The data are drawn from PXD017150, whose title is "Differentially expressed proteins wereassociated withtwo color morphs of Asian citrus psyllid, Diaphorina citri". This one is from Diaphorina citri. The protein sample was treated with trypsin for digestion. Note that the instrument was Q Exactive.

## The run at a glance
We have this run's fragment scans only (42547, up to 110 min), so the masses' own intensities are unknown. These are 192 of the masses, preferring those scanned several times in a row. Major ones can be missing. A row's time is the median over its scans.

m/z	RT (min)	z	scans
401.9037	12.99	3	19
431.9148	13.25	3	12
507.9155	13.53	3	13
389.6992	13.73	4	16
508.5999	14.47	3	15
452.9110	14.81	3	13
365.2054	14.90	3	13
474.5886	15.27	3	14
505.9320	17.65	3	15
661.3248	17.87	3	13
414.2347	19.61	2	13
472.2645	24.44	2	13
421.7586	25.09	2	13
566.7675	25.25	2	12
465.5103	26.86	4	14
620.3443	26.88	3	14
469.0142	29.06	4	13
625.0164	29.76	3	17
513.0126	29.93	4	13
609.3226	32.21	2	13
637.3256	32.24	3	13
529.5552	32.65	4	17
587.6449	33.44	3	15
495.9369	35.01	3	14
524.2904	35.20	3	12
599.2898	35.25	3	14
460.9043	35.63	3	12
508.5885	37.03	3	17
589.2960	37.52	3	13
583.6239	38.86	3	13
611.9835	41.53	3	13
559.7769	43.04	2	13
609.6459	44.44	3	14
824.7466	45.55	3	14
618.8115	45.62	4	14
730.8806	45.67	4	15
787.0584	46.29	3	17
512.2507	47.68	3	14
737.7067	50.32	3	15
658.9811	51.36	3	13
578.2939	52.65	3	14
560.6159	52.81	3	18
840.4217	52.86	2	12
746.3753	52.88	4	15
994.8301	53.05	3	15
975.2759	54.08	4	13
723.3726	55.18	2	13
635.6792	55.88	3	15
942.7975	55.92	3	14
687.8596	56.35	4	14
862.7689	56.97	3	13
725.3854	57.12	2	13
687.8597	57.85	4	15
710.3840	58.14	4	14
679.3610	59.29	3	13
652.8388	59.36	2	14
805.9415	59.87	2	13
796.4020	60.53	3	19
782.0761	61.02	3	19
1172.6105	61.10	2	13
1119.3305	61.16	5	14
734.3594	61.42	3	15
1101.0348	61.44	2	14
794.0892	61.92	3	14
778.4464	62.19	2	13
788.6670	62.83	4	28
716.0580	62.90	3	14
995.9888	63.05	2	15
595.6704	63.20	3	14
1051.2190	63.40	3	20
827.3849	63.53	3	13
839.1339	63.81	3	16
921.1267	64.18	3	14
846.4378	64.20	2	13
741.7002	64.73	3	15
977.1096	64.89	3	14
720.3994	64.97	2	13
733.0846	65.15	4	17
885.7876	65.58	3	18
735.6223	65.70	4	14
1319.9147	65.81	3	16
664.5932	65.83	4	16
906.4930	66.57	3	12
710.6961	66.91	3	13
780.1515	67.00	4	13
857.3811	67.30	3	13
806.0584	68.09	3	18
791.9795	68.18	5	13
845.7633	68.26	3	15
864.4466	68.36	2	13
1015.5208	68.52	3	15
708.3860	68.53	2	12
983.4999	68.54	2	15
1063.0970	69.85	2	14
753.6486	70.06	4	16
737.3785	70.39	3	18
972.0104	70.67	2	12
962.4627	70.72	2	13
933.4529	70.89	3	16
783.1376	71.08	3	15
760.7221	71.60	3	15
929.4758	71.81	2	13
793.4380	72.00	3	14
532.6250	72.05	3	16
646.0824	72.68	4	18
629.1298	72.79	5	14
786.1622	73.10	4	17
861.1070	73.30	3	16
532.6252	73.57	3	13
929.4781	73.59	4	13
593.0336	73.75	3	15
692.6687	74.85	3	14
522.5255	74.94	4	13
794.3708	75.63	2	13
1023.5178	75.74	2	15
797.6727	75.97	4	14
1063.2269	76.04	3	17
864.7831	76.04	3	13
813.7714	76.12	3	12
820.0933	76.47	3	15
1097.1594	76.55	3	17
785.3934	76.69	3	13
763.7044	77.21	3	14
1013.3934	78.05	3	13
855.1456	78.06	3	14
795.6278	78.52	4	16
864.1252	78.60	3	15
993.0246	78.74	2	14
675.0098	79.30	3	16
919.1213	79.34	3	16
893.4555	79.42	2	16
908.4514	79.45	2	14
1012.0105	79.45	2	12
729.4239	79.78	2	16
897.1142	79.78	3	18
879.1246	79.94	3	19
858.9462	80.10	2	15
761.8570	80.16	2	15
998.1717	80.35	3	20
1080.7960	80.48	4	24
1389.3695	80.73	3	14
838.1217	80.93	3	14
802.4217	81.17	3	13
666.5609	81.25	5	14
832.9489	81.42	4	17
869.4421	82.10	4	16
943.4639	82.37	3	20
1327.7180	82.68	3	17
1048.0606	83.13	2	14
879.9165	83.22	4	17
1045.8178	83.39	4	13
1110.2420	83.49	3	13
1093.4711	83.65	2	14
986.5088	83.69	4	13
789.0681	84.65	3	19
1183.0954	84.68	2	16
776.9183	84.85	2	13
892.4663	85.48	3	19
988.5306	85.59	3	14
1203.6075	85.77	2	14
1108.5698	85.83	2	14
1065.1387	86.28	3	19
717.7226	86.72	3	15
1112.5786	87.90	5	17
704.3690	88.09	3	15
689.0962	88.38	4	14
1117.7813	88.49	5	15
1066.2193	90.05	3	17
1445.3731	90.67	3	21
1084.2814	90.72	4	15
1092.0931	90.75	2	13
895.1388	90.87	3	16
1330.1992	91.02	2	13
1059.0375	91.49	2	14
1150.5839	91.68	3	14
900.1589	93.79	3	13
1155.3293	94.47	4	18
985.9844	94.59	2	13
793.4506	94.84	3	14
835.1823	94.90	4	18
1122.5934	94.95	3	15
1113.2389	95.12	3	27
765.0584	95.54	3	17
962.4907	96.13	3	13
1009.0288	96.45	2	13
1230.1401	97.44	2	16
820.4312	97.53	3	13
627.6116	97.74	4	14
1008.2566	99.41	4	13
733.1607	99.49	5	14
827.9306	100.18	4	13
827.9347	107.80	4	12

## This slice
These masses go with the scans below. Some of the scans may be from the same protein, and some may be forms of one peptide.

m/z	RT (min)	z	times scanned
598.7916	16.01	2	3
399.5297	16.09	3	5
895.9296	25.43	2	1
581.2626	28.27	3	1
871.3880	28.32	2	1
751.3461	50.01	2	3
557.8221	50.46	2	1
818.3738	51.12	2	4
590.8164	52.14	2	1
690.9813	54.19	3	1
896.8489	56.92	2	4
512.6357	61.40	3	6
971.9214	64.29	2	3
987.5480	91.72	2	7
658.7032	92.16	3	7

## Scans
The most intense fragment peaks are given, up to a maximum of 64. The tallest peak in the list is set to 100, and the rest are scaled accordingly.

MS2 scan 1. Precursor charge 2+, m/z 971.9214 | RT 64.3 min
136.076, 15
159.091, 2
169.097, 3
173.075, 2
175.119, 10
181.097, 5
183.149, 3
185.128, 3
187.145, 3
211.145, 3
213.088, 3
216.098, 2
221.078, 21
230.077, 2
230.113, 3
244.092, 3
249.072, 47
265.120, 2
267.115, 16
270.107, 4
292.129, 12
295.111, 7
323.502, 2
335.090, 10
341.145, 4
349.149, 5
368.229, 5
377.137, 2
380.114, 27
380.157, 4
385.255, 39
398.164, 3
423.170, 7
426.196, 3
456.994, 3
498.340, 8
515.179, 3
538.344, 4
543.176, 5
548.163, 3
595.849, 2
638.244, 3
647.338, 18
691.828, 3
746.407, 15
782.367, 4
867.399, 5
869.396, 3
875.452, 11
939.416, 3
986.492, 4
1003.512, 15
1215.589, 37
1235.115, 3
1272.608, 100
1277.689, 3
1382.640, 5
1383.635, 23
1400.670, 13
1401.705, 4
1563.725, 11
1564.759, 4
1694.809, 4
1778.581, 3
First choice: C(+45.99)VMYQGPDQEVC(+45.99)LPLR
Probability correct: 99%
From: NADH dehydrogenase [ubiquinone] 1 beta subcomplex subunit 10 (LOC108253180, A0A3Q0J698)
Labelled peaks:
immonium Y	136.076
y1	175.119
internal LP-CO	183.149
internal LP	211.145
internal PD	213.088
internal DQ-CO	216.098
a2	221.078
internal DQ	244.092
b2	249.072
internal MY-CO	267.115
internal GPD	270.107
internal YQ	292.129
internal MY	295.111
internal PDQ	341.145
internal YQG	349.149
y3-NH3	368.229
b3	380.114
y3	385.255
internal QGPD	398.164
internal MYQ	423.170
y4	498.340
a4	515.179
b4	543.176
y5	647.338
y12-H2O^2+	691.828
y6	746.407
y13^2+	782.367
y7	875.452
y8-NH3	986.492
y8	1003.512
y10	1215.589
y11	1272.608
y12-NH3	1383.635
y12	1400.670
y13	1563.725

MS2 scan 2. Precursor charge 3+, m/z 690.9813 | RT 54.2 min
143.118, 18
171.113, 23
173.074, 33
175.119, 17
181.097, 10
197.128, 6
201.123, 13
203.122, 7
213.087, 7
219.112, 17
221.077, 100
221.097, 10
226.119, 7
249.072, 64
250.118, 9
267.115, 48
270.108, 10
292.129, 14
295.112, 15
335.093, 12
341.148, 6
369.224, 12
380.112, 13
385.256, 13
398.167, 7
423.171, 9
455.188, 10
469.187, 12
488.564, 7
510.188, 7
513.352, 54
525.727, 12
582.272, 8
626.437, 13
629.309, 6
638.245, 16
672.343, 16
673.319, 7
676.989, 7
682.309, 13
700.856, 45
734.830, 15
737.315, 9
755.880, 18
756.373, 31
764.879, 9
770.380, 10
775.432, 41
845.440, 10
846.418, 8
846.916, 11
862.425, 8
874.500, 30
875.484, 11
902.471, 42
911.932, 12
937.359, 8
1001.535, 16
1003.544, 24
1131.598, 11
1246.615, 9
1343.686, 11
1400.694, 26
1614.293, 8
Compared with scan 1, the neutral mass is about 128.09 Da heavier. Recurring here: that scan's b2 and b3. Moved by the same mass: scan 1's y3 to 513.352 (y4 here), y4 to 626.437 (y5 here), y5 to 775.432 (y6 here), y6 to 874.500 (y7 here), y7 to 1003.544 (y8 here).
First choice: C(+45.99)VMYQGPDQEVC(+45.99)LPLRK
Probability correct: 99%
From: NADH dehydrogenase [ubiquinone] 1 beta subcomplex subunit 10 (LOC108253180, A0A3Q0J698)
Labelled peaks:
internal PD	213.087
a2	221.077
b2	249.072
internal MY-CO	267.115
internal GPD	270.108
internal YQ	292.129
internal MY	295.112
internal PDQ	341.148
b3	380.112
internal QGPD	398.167
internal MYQ	423.171
y4	513.352
y5	626.437
y11^2+	672.343
y12^2+	700.856
y13-H2O^2+	755.880
y13-NH3^2+	756.373
y13^2+	764.879
y6	775.432
y14^2+	846.418
y14^2+ isotope	846.916
y7	874.500
y15^2+	911.932
y8	1003.544
y9	1131.598
y10	1246.615
y11	1343.686
y12	1400.694

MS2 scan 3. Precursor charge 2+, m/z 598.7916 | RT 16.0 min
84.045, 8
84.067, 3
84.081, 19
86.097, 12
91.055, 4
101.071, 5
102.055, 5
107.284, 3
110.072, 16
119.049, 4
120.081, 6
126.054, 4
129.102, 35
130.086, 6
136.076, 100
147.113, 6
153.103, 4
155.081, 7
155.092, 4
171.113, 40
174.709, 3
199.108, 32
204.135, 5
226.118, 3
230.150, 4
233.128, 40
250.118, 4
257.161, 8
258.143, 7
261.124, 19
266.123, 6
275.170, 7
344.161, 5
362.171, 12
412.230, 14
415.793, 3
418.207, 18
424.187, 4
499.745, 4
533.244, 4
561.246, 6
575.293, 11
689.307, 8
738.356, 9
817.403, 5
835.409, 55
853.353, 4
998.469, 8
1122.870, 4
First choice: TPYPYYHQK
Probability correct: 99%
From: NADH dehydrogenase [ubiquinone] 1 beta subcomplex subunit 10 (LOC108253180, A0A3Q0J698)
Labelled peaks:
immonium Q-NH3	84.045
immonium K-NH3	84.081
immonium Q	101.071
immonium H	110.072
y1-H2O	129.102
y1-NH3	130.086
immonium Y	136.076
y1	147.113
a2	171.113
b2	199.108
internal PY-CO	233.128
y2-H2O	257.161
y2-NH3	258.143
internal PY	261.124
internal HQ	266.123
y2	275.170
b3-H2O	344.161
b3	362.171
y3	412.230
y6^2+	418.207
internal YPY	424.187
y7^2+	499.745
internal PYYH	561.246
y4	575.293
internal PYYHQ	689.307
y5	738.356
y6	835.409
y7	998.469

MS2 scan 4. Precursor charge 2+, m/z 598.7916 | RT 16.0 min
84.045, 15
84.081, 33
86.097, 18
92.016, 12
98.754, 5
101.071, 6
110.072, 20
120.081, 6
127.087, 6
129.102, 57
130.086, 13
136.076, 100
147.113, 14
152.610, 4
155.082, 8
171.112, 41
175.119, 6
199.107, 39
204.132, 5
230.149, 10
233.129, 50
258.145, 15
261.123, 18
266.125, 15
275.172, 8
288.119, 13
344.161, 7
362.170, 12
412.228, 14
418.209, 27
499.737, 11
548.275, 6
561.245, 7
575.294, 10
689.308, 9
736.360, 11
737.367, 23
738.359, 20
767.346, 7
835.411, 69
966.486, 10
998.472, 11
Same precursor as scan 3 and at about the same time. The peaks in common include scan 3's y2, y3, y4, y5, y6, y6^2+, y7 and y7^2+.
First choice: TPYPYYHQK
Probability correct: 99%
From: NADH dehydrogenase [ubiquinone] 1 beta subcomplex subunit 10 (LOC108253180, A0A3Q0J698)
Labelled peaks:
immonium Q-NH3	84.045
immonium K-NH3	84.081
immonium Q	101.071
immonium H	110.072
y1-H2O	129.102
y1-NH3	130.086
immonium Y	136.076
y1	147.113
a2	171.112
b2	199.107
internal PY-CO	233.129
y2-NH3	258.145
internal PY	261.123
internal HQ	266.125
y2	275.172
b3-H2O	344.161
b3	362.170
y3	412.228
y6^2+	418.209
y7^2+	499.737
internal PYYH	561.245
y4	575.294
internal PYYHQ	689.308
y5	738.359
b6-H2O	767.346
y6	835.411
y7	998.472

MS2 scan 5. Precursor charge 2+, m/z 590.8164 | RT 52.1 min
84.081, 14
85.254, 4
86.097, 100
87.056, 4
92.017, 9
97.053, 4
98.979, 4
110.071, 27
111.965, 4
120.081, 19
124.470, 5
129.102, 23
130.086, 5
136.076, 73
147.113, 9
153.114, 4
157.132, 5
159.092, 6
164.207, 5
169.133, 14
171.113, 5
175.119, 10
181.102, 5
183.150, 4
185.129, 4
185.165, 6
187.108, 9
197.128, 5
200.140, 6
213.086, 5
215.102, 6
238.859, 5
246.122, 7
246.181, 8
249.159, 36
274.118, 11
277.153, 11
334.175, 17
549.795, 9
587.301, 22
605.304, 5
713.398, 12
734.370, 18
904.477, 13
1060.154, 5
First choice: LYGIFPDEVK
Probability correct: 99%
From: Protein obstructor-E (LOC103506532, A0A1S3CWB5)
Labelled peaks:
immonium K-NH3	84.081
immonium L/I	86.097
immonium F	120.081
y1-H2O	129.102
y1-NH3	130.086
immonium Y	136.076
y1	147.113
internal GI	171.113
internal PD	213.086
y2	246.181
a2	249.159
b2	277.153
b3	334.175
y5	587.301
y6	734.370
y8	904.477

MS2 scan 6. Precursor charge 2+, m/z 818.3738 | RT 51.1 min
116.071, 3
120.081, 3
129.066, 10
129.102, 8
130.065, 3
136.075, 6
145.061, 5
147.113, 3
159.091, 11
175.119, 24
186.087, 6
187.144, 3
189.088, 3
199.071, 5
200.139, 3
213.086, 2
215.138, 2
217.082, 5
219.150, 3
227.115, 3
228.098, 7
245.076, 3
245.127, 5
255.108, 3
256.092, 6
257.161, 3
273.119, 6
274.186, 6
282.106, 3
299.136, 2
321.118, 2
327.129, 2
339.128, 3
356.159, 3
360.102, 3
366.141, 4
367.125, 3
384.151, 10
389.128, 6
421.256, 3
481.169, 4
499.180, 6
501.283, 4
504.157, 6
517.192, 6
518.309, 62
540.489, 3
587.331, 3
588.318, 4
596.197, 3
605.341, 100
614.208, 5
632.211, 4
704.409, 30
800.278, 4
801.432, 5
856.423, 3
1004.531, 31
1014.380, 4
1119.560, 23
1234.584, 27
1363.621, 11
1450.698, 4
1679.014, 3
First choice: GAGSEDDWNVSPFVR
Probability correct: 99%
From: NADH dehydrogenase [ubiquinone] 1 beta subcomplex subunit 10 (LOC108253180, A0A3Q0J698)
Labelled peaks:
immonium F	120.081
b2	129.066
internal GS	145.061
immonium W	159.091
y1	175.119
b3	186.087
internal SE-CO	189.088
internal SE-H2O	199.071
internal SE	217.082
internal ED	245.076
a4	245.127
b4-H2O	255.108
y2-NH3	257.161
b4	273.119
y2	274.186
internal EDD	360.102
b5-H2O	384.151
internal GSED	389.128
y3	421.256
b6-H2O	499.180
y4-NH3	501.283
b6	517.192
y4	518.309
y5-H2O	587.331
y5-NH3	588.318
y5	605.341
b7-H2O	614.208
b7	632.211
y6	704.409
b8-H2O	800.278
y7-NH3	801.432
y8	1004.531
b10-NH3	1014.380
y9	1119.560
y10	1234.584
y11	1363.621

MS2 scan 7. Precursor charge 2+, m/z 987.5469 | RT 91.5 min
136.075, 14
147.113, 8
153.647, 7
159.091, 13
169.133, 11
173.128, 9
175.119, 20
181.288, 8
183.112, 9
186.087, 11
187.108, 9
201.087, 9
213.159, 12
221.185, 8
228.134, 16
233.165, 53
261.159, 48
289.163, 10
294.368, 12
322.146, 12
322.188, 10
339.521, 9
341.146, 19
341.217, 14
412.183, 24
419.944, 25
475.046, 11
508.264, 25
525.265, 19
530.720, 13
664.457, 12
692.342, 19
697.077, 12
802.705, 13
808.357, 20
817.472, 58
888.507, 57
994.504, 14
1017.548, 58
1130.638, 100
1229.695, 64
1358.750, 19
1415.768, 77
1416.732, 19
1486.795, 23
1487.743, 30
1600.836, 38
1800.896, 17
First choice: FIINAGEVLEAPVIWFR
Probability correct: 99%
From: NADH dehydrogenase [ubiquinone] 1 beta subcomplex subunit 10 (LOC108253180, A0A3Q0J698)
Labelled peaks:
immonium W	159.091
y1	175.119
internal NA	186.087
internal EA	201.087
internal VL	213.159
internal IN	228.134
a2	233.165
b2	261.159
y2	322.188
internal IIN	341.217
y3	508.264
y6	817.472
y7	888.507
y8	1017.548
y9	1130.638
y10	1229.695
y11	1358.750
y12	1415.768
y13	1486.795
y14	1600.836

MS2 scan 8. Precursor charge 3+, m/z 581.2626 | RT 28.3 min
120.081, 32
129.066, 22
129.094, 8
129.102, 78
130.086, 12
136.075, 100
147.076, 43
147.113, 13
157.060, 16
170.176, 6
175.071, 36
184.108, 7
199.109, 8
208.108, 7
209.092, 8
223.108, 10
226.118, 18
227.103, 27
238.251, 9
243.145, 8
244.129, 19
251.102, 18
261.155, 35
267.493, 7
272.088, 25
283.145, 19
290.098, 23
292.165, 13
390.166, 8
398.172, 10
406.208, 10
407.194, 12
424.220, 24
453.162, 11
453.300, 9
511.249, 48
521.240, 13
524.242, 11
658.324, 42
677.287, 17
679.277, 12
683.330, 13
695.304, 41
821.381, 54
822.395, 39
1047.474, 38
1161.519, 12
First choice: SSDYKNPEYFSYNK
Probability correct: 99%
From: Uncharacterized protein LOC113472191 isoform X1 (LOC113472191, A0A3Q0JGY9)
Labelled peaks:
immonium F	120.081
y1-H2O	129.102
y1-NH3	130.086
immonium Y	136.075
a2	147.076
y1	147.113
b2-H2O	157.060
b2	175.071
internal PE-CO	199.109
internal PE-H2O	209.092
internal SY-CO	223.108
internal PE	227.103
y2-H2O	243.145
y2-NH3	244.129
internal SY	251.102
y2	261.155
b3-H2O	272.088
b3	290.098
internal YK	292.165
internal PEY	390.166
internal YFS	398.172
y3-H2O	406.208
y3-NH3	407.194
y3	424.220
b4	453.162
y4	511.249
y8^2+	524.242
y5	658.324
b6-H2O	677.287
b6	695.304
y6	821.381
y8	1047.474
y9	1161.519

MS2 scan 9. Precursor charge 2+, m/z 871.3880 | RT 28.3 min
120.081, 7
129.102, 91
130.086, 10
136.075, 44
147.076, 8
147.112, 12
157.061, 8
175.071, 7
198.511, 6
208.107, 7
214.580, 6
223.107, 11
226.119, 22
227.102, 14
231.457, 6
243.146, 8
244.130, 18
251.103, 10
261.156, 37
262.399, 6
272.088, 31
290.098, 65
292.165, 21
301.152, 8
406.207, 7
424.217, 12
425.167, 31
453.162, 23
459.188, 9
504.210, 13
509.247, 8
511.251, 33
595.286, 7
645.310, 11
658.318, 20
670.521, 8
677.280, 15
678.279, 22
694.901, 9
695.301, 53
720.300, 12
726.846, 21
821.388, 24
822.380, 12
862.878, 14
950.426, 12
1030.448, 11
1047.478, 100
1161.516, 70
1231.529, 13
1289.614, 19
Same neutral mass as scan 8, in a different charge state and at about the same time. The peaks in common include scan 8's y1, y2, y3, y4, y5, y6, y8 and y9.
First choice: SSDYKNPEYFSYNK
Probability correct: 99%
From: Uncharacterized protein LOC113472191 isoform X1 (LOC113472191, A0A3Q0JGY9)
Labelled peaks:
immonium F	120.081
y1-H2O	129.102
y1-NH3	130.086
immonium Y	136.075
a2	147.076
y1	147.112
b2-H2O	157.061
b2	175.071
internal SY-CO	223.107
internal PE	227.102
y2-H2O	243.146
y2-NH3	244.130
internal SY	251.103
y2	261.156
b3-H2O	272.088
b3	290.098
internal YK	292.165
y3-H2O	406.207
y3	424.217
a4	425.167
b4	453.162
internal NPEY	504.210
y4	511.251
y10^2+	645.310
y5	658.318
b6-NH3	678.279
b6	695.301
y11^2+	726.846
y6	821.388
precursor-NH3^2+	862.878
y7	950.426
y8-NH3	1030.448
y8	1047.478
y9	1161.516
b10	1231.529
y10	1289.614

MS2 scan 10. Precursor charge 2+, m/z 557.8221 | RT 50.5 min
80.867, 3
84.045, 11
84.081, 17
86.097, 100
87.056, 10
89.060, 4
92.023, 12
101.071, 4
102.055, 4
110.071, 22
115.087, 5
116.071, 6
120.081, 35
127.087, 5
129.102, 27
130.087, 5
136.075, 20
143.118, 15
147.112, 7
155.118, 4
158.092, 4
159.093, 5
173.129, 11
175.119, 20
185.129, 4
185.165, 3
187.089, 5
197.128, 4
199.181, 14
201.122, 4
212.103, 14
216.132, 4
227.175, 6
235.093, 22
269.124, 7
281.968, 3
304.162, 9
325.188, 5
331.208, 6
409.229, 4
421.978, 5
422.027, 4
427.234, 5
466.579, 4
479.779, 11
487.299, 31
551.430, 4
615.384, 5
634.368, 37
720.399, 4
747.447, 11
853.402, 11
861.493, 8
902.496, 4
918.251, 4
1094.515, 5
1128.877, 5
First choice: VGPNLFGVVGR
Probability correct: 99%
From: Cytochrome c-like (LOC103521826, A0A1S3DNT7)
Labelled peaks:
immonium L/I	86.097
immonium N	87.056
immonium F	120.081
a2	129.102
y1-NH3	158.092
y1	175.119
internal PN	212.103
internal GPN	269.124
internal PNL	325.188
y3	331.208
y9^2+	479.779
y5	487.299
y6	634.368
y7	747.447
y8	861.493

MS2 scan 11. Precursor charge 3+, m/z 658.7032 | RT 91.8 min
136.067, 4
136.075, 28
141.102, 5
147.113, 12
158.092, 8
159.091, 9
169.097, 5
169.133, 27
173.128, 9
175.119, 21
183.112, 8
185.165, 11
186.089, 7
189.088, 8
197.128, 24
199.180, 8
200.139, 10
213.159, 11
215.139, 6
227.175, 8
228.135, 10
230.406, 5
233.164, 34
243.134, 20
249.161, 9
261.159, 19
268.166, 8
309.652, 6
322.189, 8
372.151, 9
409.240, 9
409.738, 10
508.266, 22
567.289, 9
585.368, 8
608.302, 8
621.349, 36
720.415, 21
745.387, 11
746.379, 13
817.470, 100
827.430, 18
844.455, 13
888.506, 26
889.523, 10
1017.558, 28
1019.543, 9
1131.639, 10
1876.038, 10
The same neutral mass as scan 7, in a different charge state and at about the same time. Recurring here: that scan's b2, y1, y2, y3, y6, y7 and y8.
First choice: FIINAGEVLEAPVIWFR
Probability correct: 99%
From: NADH dehydrogenase [ubiquinone] 1 beta subcomplex subunit 10 (LOC108253180, A0A3Q0J698)
Labelled peaks:
internal AP-CO	141.102
y1-NH3	158.092
immonium W	159.091
internal AP	169.097
internal PV-CO	169.133
y1	175.119
internal VL-CO	185.165
internal NA	186.089
internal PV	197.128
internal II-CO	199.180
internal IN-CO	200.139
internal VL	213.159
internal LE-CO	215.139
internal II	227.175
internal IN	228.135
a2	233.164
internal LE	243.134
b2	261.159
internal APV	268.166
y2	322.189
internal NAGE	372.151
y6^2+	409.240
y3	508.266
y4	621.349
y5	720.415
b7	745.387
y6	817.470
b8-NH3	827.430
b8	844.455
y7	888.506
y8	1017.558

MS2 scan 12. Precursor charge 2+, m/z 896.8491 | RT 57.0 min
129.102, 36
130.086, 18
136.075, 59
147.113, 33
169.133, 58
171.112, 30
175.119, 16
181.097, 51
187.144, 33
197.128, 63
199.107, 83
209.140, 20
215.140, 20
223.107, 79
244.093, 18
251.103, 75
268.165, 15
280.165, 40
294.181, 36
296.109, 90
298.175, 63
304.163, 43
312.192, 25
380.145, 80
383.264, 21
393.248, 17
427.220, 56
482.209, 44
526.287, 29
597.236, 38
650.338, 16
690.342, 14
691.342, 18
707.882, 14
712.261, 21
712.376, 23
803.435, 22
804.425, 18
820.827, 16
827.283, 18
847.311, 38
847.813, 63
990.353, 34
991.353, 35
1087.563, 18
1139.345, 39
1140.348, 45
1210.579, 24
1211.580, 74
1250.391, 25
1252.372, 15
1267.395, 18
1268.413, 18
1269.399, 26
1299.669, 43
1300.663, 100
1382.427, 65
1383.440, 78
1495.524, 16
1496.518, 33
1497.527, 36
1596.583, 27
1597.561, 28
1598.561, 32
First choice: VPTIDQC(+45.99)YDDDSVC(+45.99)K
Probability correct: 99%
From: NADH dehydrogenase [ubiquinone] 1 beta subcomplex subunit 10 (LOC108253180, A0A3Q0J698)
Labelled peaks:
y1-H2O	129.102
y1-NH3	130.086
immonium Y	136.075
y1	147.113
a2	169.133
b2	197.128
b3-H2O	280.165
internal PTI-H2O	294.181
y2	296.109
b3	298.175
internal PTI	312.192
b4-H2O	393.248
internal PTID	427.220
y4	482.209
b5	526.287
y5	597.236
y6	712.261
y7	827.283
y14^2+	847.311
y14^2+ isotope	847.813
y8	990.353
y8 isotope	991.353
y9	1139.345
y9 isotope	1140.348
y10-NH3	1250.391
y10	1267.395
y11	1382.427
y11 isotope	1383.440
y12	1495.524
y13	1596.583

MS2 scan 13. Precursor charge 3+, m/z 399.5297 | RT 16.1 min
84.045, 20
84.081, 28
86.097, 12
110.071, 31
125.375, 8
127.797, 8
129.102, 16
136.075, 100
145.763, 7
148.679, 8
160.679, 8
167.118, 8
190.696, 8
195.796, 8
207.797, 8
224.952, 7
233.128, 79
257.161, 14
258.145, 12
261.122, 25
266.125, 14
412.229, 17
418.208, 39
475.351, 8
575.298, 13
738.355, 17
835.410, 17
Same neutral mass as scan 3, at another charge and at about the same time. The peaks in common include that scan's y3, y4, y5, y6 and y6^2+.
First choice: TPYPYYHQK
Probability correct: 99%
From: NADH dehydrogenase [ubiquinone] 1 beta subcomplex subunit 10 (LOC108253180, A0A3Q0J698)
Labelled peaks:
immonium Q-NH3	84.045
immonium K-NH3	84.081
immonium H	110.071
y1-H2O	129.102
immonium Y	136.075
internal PY-CO	233.128
y2-H2O	257.161
y2-NH3	258.145
internal PY	261.122
internal HQ	266.125
y3	412.229
y6^2+	418.208
y4	575.298
y5	738.355
y6	835.410

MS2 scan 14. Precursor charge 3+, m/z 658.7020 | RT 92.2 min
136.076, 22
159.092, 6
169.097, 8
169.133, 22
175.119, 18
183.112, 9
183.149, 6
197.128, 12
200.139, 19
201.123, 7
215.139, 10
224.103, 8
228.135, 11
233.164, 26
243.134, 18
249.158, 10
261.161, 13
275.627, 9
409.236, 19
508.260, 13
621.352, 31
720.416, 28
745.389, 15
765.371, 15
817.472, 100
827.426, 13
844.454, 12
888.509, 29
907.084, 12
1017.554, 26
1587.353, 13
Same precursor as scan 11 and at about the same time. Shared peaks include that scan's y1, y3, y4, y5, y6, y6^2+, y7 and y8.
First choice: FIINAGEVLEAPVIWFR
Probability correct: 99%
From: NADH dehydrogenase [ubiquinone] 1 beta subcomplex subunit 10 (LOC108253180, A0A3Q0J698)
Labelled peaks:
immonium W	159.092
internal AP	169.097
internal PV-CO	169.133
y1	175.119
internal PV	197.128
internal IN-CO	200.139
internal LE-CO	215.139
internal IN	228.135
a2	233.164
internal LE	243.134
b2	261.161
y6^2+	409.236
y3	508.260
y4	621.352
y5	720.416
b7	745.389
y6	817.472
b8-NH3	827.426
b8	844.454
y7	888.509
y8	1017.554

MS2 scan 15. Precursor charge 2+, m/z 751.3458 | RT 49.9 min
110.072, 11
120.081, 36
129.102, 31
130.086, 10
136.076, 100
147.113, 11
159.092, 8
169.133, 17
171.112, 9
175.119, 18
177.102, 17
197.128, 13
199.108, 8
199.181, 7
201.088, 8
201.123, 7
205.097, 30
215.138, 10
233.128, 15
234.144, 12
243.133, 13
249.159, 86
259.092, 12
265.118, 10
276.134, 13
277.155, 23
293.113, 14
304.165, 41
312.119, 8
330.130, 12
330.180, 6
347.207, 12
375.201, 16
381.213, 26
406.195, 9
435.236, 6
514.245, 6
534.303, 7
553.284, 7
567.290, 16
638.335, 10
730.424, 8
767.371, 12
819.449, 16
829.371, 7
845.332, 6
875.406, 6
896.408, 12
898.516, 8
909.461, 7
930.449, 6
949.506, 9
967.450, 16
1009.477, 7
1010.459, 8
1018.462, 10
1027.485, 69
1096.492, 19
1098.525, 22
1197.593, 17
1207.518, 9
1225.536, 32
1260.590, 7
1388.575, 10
First choice: IYEEAEEAWFSK
Probability correct: 99%
From: NADH dehydrogenase [ubiquinone] 1 beta subcomplex subunit 10 (LOC108253180, A0A3Q0J698)
Labelled peaks:
immonium F	120.081
y1-H2O	129.102
y1-NH3	130.086
immonium Y	136.076
y1	147.113
immonium W	159.092
internal EA	201.088
y2	234.144
a2	249.159
internal EE	259.092
internal YE-CO	265.118
b2	277.155
internal YE	293.113
internal EEA-H2O	312.119
internal EEA	330.130
y3	381.213
b3	406.195
y4	567.290
y5	638.335
y6	767.371
y7	896.408
y8	967.450
y9	1096.492
y10-H2O	1207.518
y10	1225.536

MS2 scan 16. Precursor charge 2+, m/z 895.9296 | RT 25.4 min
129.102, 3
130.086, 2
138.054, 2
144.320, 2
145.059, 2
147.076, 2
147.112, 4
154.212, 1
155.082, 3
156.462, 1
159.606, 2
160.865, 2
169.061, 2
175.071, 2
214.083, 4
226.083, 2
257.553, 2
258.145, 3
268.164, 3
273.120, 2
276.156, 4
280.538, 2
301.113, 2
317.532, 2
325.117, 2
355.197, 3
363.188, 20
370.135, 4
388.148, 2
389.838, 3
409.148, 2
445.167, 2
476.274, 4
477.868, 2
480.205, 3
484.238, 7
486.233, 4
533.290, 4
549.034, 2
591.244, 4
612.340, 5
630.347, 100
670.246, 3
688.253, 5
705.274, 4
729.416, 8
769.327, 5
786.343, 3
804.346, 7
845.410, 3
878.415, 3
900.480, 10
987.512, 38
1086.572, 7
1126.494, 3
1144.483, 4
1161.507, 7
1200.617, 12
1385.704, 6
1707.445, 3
First choice: SSGSSGQNVSGNVPGLSEK
Probability correct: 99%
From: Uncharacterized protein LOC113472191 isoform X1 (LOC113472191, A0A3Q0JGY9)
Labelled peaks:
y1-H2O	129.102
y1-NH3	130.086
internal SG	145.059
a2	147.076
y1	147.112
internal PG	155.082
b2	175.071
b3-H2O	214.083
y2-H2O	258.145
internal PGL	268.164
internal SGQ	273.120
y2	276.156
b4-H2O	301.113
internal PGLS	355.197
y3	363.188
b5-H2O	388.148
b6-H2O	445.167
y4	476.274
internal PGLSE	484.238
y5	533.290
b7	591.244
y6-H2O	612.340
y6	630.347
b8-NH3	688.253
b8	705.274
y7	729.416
b9-H2O	786.343
b9	804.346
y9	900.480
y10	987.512
y11	1086.572
b13-NH3	1144.483
b13	1161.507
y12	1200.617
y14	1385.704

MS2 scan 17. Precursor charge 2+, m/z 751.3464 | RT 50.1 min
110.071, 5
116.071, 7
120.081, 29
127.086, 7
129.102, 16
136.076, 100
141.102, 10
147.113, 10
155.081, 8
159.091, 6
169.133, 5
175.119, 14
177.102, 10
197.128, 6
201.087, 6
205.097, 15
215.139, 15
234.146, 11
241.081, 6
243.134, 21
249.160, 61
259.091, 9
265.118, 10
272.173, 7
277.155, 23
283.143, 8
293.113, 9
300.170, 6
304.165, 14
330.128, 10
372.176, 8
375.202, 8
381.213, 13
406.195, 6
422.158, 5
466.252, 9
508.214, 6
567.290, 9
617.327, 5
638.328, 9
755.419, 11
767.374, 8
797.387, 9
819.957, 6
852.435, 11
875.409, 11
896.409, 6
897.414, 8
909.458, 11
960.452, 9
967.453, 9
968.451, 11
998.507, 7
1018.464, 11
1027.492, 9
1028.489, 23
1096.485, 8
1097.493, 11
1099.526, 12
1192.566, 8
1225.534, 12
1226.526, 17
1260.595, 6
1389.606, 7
The same precursor as scan 15 and at about the same time. Recurring here: that scan's y3, y4, y5, y6, y7, y8, y9 and y10.
First choice: IYEEAEEAWFSK
Probability correct: 99%
From: NADH dehydrogenase [ubiquinone] 1 beta subcomplex subunit 10 (LOC108253180, A0A3Q0J698)
Labelled peaks:
immonium F	120.081
y1-H2O	129.102
immonium Y	136.076
y1	147.113
immonium W	159.091
internal EA	201.087
y2	234.146
internal EE-H2O	241.081
a2	249.160
internal EE	259.091
internal YE-CO	265.118
b2	277.155
internal YE	293.113
internal EEA	330.128
y3	381.213
b3	406.195
internal YEE	422.158
y4	567.290
y5	638.328
y6	767.374
y7	896.409
y8	967.453
y9	1096.485
y9 isotope	1097.493
y10	1225.534

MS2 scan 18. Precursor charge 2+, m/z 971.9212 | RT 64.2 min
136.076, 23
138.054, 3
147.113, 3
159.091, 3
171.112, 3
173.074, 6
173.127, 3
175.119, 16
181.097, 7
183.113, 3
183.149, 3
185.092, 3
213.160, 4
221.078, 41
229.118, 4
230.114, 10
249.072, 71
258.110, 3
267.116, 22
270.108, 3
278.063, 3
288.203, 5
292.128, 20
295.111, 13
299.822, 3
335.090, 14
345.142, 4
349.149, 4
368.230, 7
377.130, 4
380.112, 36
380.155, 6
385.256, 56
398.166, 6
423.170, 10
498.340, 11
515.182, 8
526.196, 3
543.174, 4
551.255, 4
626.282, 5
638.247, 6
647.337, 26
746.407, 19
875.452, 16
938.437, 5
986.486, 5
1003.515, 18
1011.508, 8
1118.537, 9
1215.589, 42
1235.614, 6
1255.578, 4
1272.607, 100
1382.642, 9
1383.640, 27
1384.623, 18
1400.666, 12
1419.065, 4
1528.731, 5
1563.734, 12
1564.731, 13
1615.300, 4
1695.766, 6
Same precursor as scan 1 and at about the same time. Shared peaks include that scan's y5, y6, y7, y8, y10, y11, y12 and y13.
First choice: C(+45.99)VMYQGPDQEVC(+45.99)LPLR
Probability correct: 99%
From: NADH dehydrogenase [ubiquinone] 1 beta subcomplex subunit 10 (LOC108253180, A0A3Q0J698)
Labelled peaks:
immonium Y	136.076
y1	175.119
a2	221.078
internal EV	229.118
internal QE-CO	230.114
b2	249.072
internal QE	258.110
internal MY-CO	267.116
internal GPD	270.108
y2	288.203
internal YQ	292.128
internal MY	295.111
internal YQG	349.149
y3-NH3	368.230
b3	380.112
y3	385.256
internal QGPD	398.166
internal MYQ	423.170
y4	498.340
a4	515.182
b4	543.174
y9-NH3^2+	551.255
y5	647.337
y6	746.407
y7	875.452
y8-NH3	986.486
y8	1003.515
y9	1118.537
y10	1215.589
y11-NH3	1255.578
y11	1272.607
y12-H2O	1382.642
y12-NH3	1383.640
y12	1400.666
y13	1563.734
y13 isotope	1564.731

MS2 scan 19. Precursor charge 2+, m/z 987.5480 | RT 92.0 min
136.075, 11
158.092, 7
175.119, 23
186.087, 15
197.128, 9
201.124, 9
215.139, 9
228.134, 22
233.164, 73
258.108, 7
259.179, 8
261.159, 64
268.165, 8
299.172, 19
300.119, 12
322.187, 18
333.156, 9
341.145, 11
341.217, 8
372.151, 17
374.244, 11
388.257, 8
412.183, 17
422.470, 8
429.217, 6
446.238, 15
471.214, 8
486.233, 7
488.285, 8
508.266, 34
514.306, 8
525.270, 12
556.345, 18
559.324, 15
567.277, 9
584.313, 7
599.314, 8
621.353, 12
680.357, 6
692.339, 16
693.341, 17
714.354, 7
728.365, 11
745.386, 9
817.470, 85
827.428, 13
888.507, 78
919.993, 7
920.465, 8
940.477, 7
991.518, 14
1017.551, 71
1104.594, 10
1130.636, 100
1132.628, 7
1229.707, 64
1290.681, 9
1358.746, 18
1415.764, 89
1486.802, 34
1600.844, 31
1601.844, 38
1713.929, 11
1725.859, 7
Same precursor as scan 7. Shared peaks include that scan's y7, y8, y9, y10, y11, y12, y13 and y14.
First choice: FIINAGEVLEAPVIWFR
Probability correct: 99%
From: NADH dehydrogenase [ubiquinone] 1 beta subcomplex subunit 10 (LOC108253180, A0A3Q0J698)
Labelled peaks:
y1-NH3	158.092
y1	175.119
internal NA	186.087
internal PV	197.128
internal IN	228.134
a2	233.164
internal AGE	258.108
b2	261.159
internal APV	268.165
internal INA	299.172
y2	322.187
internal IIN	341.217
internal NAGE	372.151
b3	374.244
b4	488.285
y3	508.266
b5	559.324
b6-NH3	599.314
y4	621.353
b7-NH3	728.365
b7	745.386
y6	817.470
b8-NH3	827.428
y7	888.507
y8	1017.551
y9	1130.636
y10	1229.707
y11	1358.746
y12	1415.764
y13	1486.802
y14	1600.844
y14 isotope	1601.844
y15	1713.929

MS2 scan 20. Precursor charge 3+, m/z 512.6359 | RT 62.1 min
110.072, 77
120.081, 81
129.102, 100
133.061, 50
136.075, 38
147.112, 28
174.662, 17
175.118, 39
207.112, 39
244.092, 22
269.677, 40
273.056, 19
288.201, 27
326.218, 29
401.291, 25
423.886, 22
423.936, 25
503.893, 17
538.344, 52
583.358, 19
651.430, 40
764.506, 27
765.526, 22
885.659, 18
First choice: DQKVDSVILHILR
Probability correct: 99%
From: NADH dehydrogenase [ubiquinone] 1 beta subcomplex subunit 10 (LOC108253180, A0A3Q0J698)
Labelled peaks:
immonium H	110.072
y1	175.118
b2	244.092
y4^2+	269.677
y2	288.201
y5^2+	326.218
y3	401.291
y4	538.344
y5	651.430
y6	764.506

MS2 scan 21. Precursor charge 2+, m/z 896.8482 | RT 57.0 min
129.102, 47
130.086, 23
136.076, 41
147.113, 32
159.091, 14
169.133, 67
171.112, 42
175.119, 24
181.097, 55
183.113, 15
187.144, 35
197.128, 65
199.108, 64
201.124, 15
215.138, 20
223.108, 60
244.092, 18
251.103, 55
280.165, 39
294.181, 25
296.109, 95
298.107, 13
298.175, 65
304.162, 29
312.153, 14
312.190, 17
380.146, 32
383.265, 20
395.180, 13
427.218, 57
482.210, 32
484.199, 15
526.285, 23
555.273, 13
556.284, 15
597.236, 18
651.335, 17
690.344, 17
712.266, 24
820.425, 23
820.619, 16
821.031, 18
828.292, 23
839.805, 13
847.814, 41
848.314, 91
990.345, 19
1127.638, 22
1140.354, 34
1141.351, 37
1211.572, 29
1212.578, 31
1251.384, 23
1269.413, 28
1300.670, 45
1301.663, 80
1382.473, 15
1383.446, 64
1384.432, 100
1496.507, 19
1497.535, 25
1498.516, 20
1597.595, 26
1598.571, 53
The same precursor as scan 12 and at about the same time. The peaks in common include that scan's b3, b5, y1, y2, y4, y5, y6 and y8.
First choice: VPTIDQC(+45.99)YDDDSVC(+45.99)K
Probability correct: 99%
From: NADH dehydrogenase [ubiquinone] 1 beta subcomplex subunit 10 (LOC108253180, A0A3Q0J698)
Labelled peaks:
y1-H2O	129.102
y1-NH3	130.086
immonium Y	136.076
y1	147.113
a2	169.133
b2	197.128
b3-H2O	280.165
internal PTI-H2O	294.181
y2	296.109
b3	298.175
internal PTI	312.190
y3	395.180
internal PTID	427.218
y4	482.210
b5	526.285
internal PTIDQ	555.273
y5	597.236
y6	712.266
y8	990.345

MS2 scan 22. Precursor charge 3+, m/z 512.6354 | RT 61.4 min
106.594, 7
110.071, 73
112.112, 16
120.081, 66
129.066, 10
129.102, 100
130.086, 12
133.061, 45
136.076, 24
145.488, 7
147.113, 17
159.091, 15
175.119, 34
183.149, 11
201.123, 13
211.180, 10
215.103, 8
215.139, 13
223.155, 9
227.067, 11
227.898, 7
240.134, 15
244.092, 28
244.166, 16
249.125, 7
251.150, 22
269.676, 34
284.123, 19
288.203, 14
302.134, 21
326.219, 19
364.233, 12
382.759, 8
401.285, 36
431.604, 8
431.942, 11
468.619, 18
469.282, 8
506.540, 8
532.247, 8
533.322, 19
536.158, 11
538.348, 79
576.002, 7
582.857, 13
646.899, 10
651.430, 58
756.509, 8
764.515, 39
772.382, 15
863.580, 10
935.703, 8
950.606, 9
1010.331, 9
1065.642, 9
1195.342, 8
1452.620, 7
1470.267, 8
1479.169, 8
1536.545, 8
Same precursor as scan 20. Shared peaks include scan 20's y1, y2, y3, y4, y4^2+, y5, y5^2+ and y6.
First choice: DQKVDSVILHILR
Probability correct: 99%
From: NADH dehydrogenase [ubiquinone] 1 beta subcomplex subunit 10 (LOC108253180, A0A3Q0J698)
Labelled peaks:
immonium H	110.071
y1	175.119
internal VD	215.103
internal LH-CO	223.155
b2-NH3	227.067
b2	244.092
internal LH	251.150
y4^2+	269.676
internal VDS-H2O	284.123
y2	288.203
internal VDS	302.134
y5^2+	326.219
internal ILH	364.233
y6^2+	382.759
y3	401.285
y11^3+	431.604
y11^3+ isotope	431.942
y9^2+	533.322
y4	538.348
y10^2+	582.857
y11^2+	646.899
y5	651.430
y6	764.515
b7	772.382
y7	863.580
y8	950.606
y9	1065.642

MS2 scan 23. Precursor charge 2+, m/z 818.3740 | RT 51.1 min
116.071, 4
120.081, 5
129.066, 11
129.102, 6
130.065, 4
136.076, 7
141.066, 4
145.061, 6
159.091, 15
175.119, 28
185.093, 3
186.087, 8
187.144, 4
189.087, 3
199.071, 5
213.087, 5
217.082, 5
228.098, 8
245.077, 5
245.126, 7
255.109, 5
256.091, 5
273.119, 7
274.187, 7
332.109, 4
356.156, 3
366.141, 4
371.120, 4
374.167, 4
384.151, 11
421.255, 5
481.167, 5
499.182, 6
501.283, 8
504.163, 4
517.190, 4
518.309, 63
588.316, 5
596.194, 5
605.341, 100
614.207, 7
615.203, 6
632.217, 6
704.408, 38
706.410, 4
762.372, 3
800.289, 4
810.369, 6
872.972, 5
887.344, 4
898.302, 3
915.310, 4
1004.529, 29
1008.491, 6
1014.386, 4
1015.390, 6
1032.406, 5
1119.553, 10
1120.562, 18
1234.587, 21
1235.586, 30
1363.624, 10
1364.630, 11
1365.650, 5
Same precursor as scan 6 and at about the same time. The peaks in common include that scan's y3, y4, y5, y6, y8, y9, y10 and y11.
First choice: GAGSEDDWNVSPFVR
Probability correct: 99%
From: NADH dehydrogenase [ubiquinone] 1 beta subcomplex subunit 10 (LOC108253180, A0A3Q0J698)
Labelled peaks:
immonium F	120.081
b2	129.066
internal GS	145.061
immonium W	159.091
y1	175.119
internal SP	185.093
b3	186.087
internal SE-CO	189.087
internal SE-H2O	199.071
internal SE	217.082
internal ED	245.077
a4	245.126
b4-H2O	255.109
b4	273.119
y2	274.187
internal SED	332.109
b5-H2O	384.151
y3	421.255
b6-H2O	499.182
y4-NH3	501.283
b6	517.190
y4	518.309
y5-NH3	588.316
y5	605.341
b7-H2O	614.207
b7	632.217
y6	704.408
b8-H2O	800.289
b9-NH3	915.310
y8	1004.529
b10-NH3	1014.386
y9	1119.553
y10	1234.587
y10 isotope	1235.586
y11	1363.624
y11 isotope	1364.630

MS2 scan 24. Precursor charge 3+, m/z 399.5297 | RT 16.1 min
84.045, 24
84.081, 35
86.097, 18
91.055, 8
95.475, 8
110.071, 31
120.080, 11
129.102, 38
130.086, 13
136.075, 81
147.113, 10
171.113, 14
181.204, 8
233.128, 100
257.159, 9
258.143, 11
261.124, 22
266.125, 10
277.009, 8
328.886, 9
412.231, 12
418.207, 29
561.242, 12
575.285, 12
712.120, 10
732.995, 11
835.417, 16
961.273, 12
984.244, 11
The same precursor as scan 13 and at about the same time. Recurring here: that scan's y3, y4, y6 and y6^2+.
First choice: TPYPYYHQK
Probability correct: 99%
From: NADH dehydrogenase [ubiquinone] 1 beta subcomplex subunit 10 (LOC108253180, A0A3Q0J698)
Labelled peaks:
immonium Q-NH3	84.045
immonium K-NH3	84.081
immonium H	110.071
y1-H2O	129.102
y1-NH3	130.086
immonium Y	136.075
y1	147.113
a2	171.113
y2-H2O	257.159
y2-NH3	258.143
y3	412.231
y6^2+	418.207
internal PYYH	561.242
y4	575.285
y6	835.417

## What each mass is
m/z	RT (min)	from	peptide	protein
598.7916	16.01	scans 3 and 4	TPYPYYHQK	NADH dehydrogenase [ubiquinone] 1 beta subcomplex subunit 10 (A0A3Q0J698)
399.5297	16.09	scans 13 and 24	TPYPYYHQK	NADH dehydrogenase [ubiquinone] 1 beta subcomplex subunit 10 (A0A3Q0J698)
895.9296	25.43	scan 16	SSGSSGQNVSGNVPGLSEK	Uncharacterized protein LOC113472191 isoform X1 (A0A3Q0JGY9)
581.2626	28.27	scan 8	SSDYKNPEYFSYNK	Uncharacterized protein LOC113472191 isoform X1 (A0A3Q0JGY9)
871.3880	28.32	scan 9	SSDYKNPEYFSYNK	Uncharacterized protein LOC113472191 isoform X1 (A0A3Q0JGY9)
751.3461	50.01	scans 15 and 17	IYEEAEEAWFSK	NADH dehydrogenase [ubiquinone] 1 beta subcomplex subunit 10 (A0A3Q0J698)
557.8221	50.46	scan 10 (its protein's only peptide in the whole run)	VGPNLFGVVGR	Cytochrome c-like (A0A1S3DNT7) (rests on one peptide)
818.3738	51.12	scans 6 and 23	GAGSEDDWNVSPFVR	NADH dehydrogenase [ubiquinone] 1 beta subcomplex subunit 10 (A0A3Q0J698)
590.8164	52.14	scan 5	LYGIFPDEVK	Protein obstructor-E (A0A1S3CWB5)
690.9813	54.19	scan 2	C(+45.99)VMYQGPDQEVC(+45.99)LPLRK	NADH dehydrogenase [ubiquinone] 1 beta subcomplex subunit 10 (A0A3Q0J698)
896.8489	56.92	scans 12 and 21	VPTIDQC(+45.99)YDDDSVC(+45.99)K	NADH dehydrogenase [ubiquinone] 1 beta subcomplex subunit 10 (A0A3Q0J698)
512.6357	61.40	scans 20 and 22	DQKVDSVILHILR	NADH dehydrogenase [ubiquinone] 1 beta subcomplex subunit 10 (A0A3Q0J698)
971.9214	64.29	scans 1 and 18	C(+45.99)VMYQGPDQEVC(+45.99)LPLR	NADH dehydrogenase [ubiquinone] 1 beta subcomplex subunit 10 (A0A3Q0J698)
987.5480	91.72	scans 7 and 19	FIINAGEVLEAPVIWFR	NADH dehydrogenase [ubiquinone] 1 beta subcomplex subunit 10 (A0A3Q0J698)
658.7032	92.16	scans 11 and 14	FIINAGEVLEAPVIWFR	NADH dehydrogenase [ubiquinone] 1 beta subcomplex subunit 10 (A0A3Q0J698)

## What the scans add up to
- Scans 1, 2, 3, 4, 6, 7, 11, 12, 13, 14, 15, 17, 18, 19, 20, 21, 22, 23 and 24: 8 peptides of NADH dehydrogenase [ubiquinone] 1 beta subcomplex subunit 10 (LOC108253180, A0A3Q0J698). These scans cover residues 2-33, 42-50, 54-68, 78-90 and 96-124 of its 136 residues.
- Scans 8, 9 and 16: 2 peptides of Uncharacterized protein LOC113472191 isoform X1 (LOC113472191, A0A3Q0JGY9). These scans cover residues 25-43 and 59-72 of its 99 residues.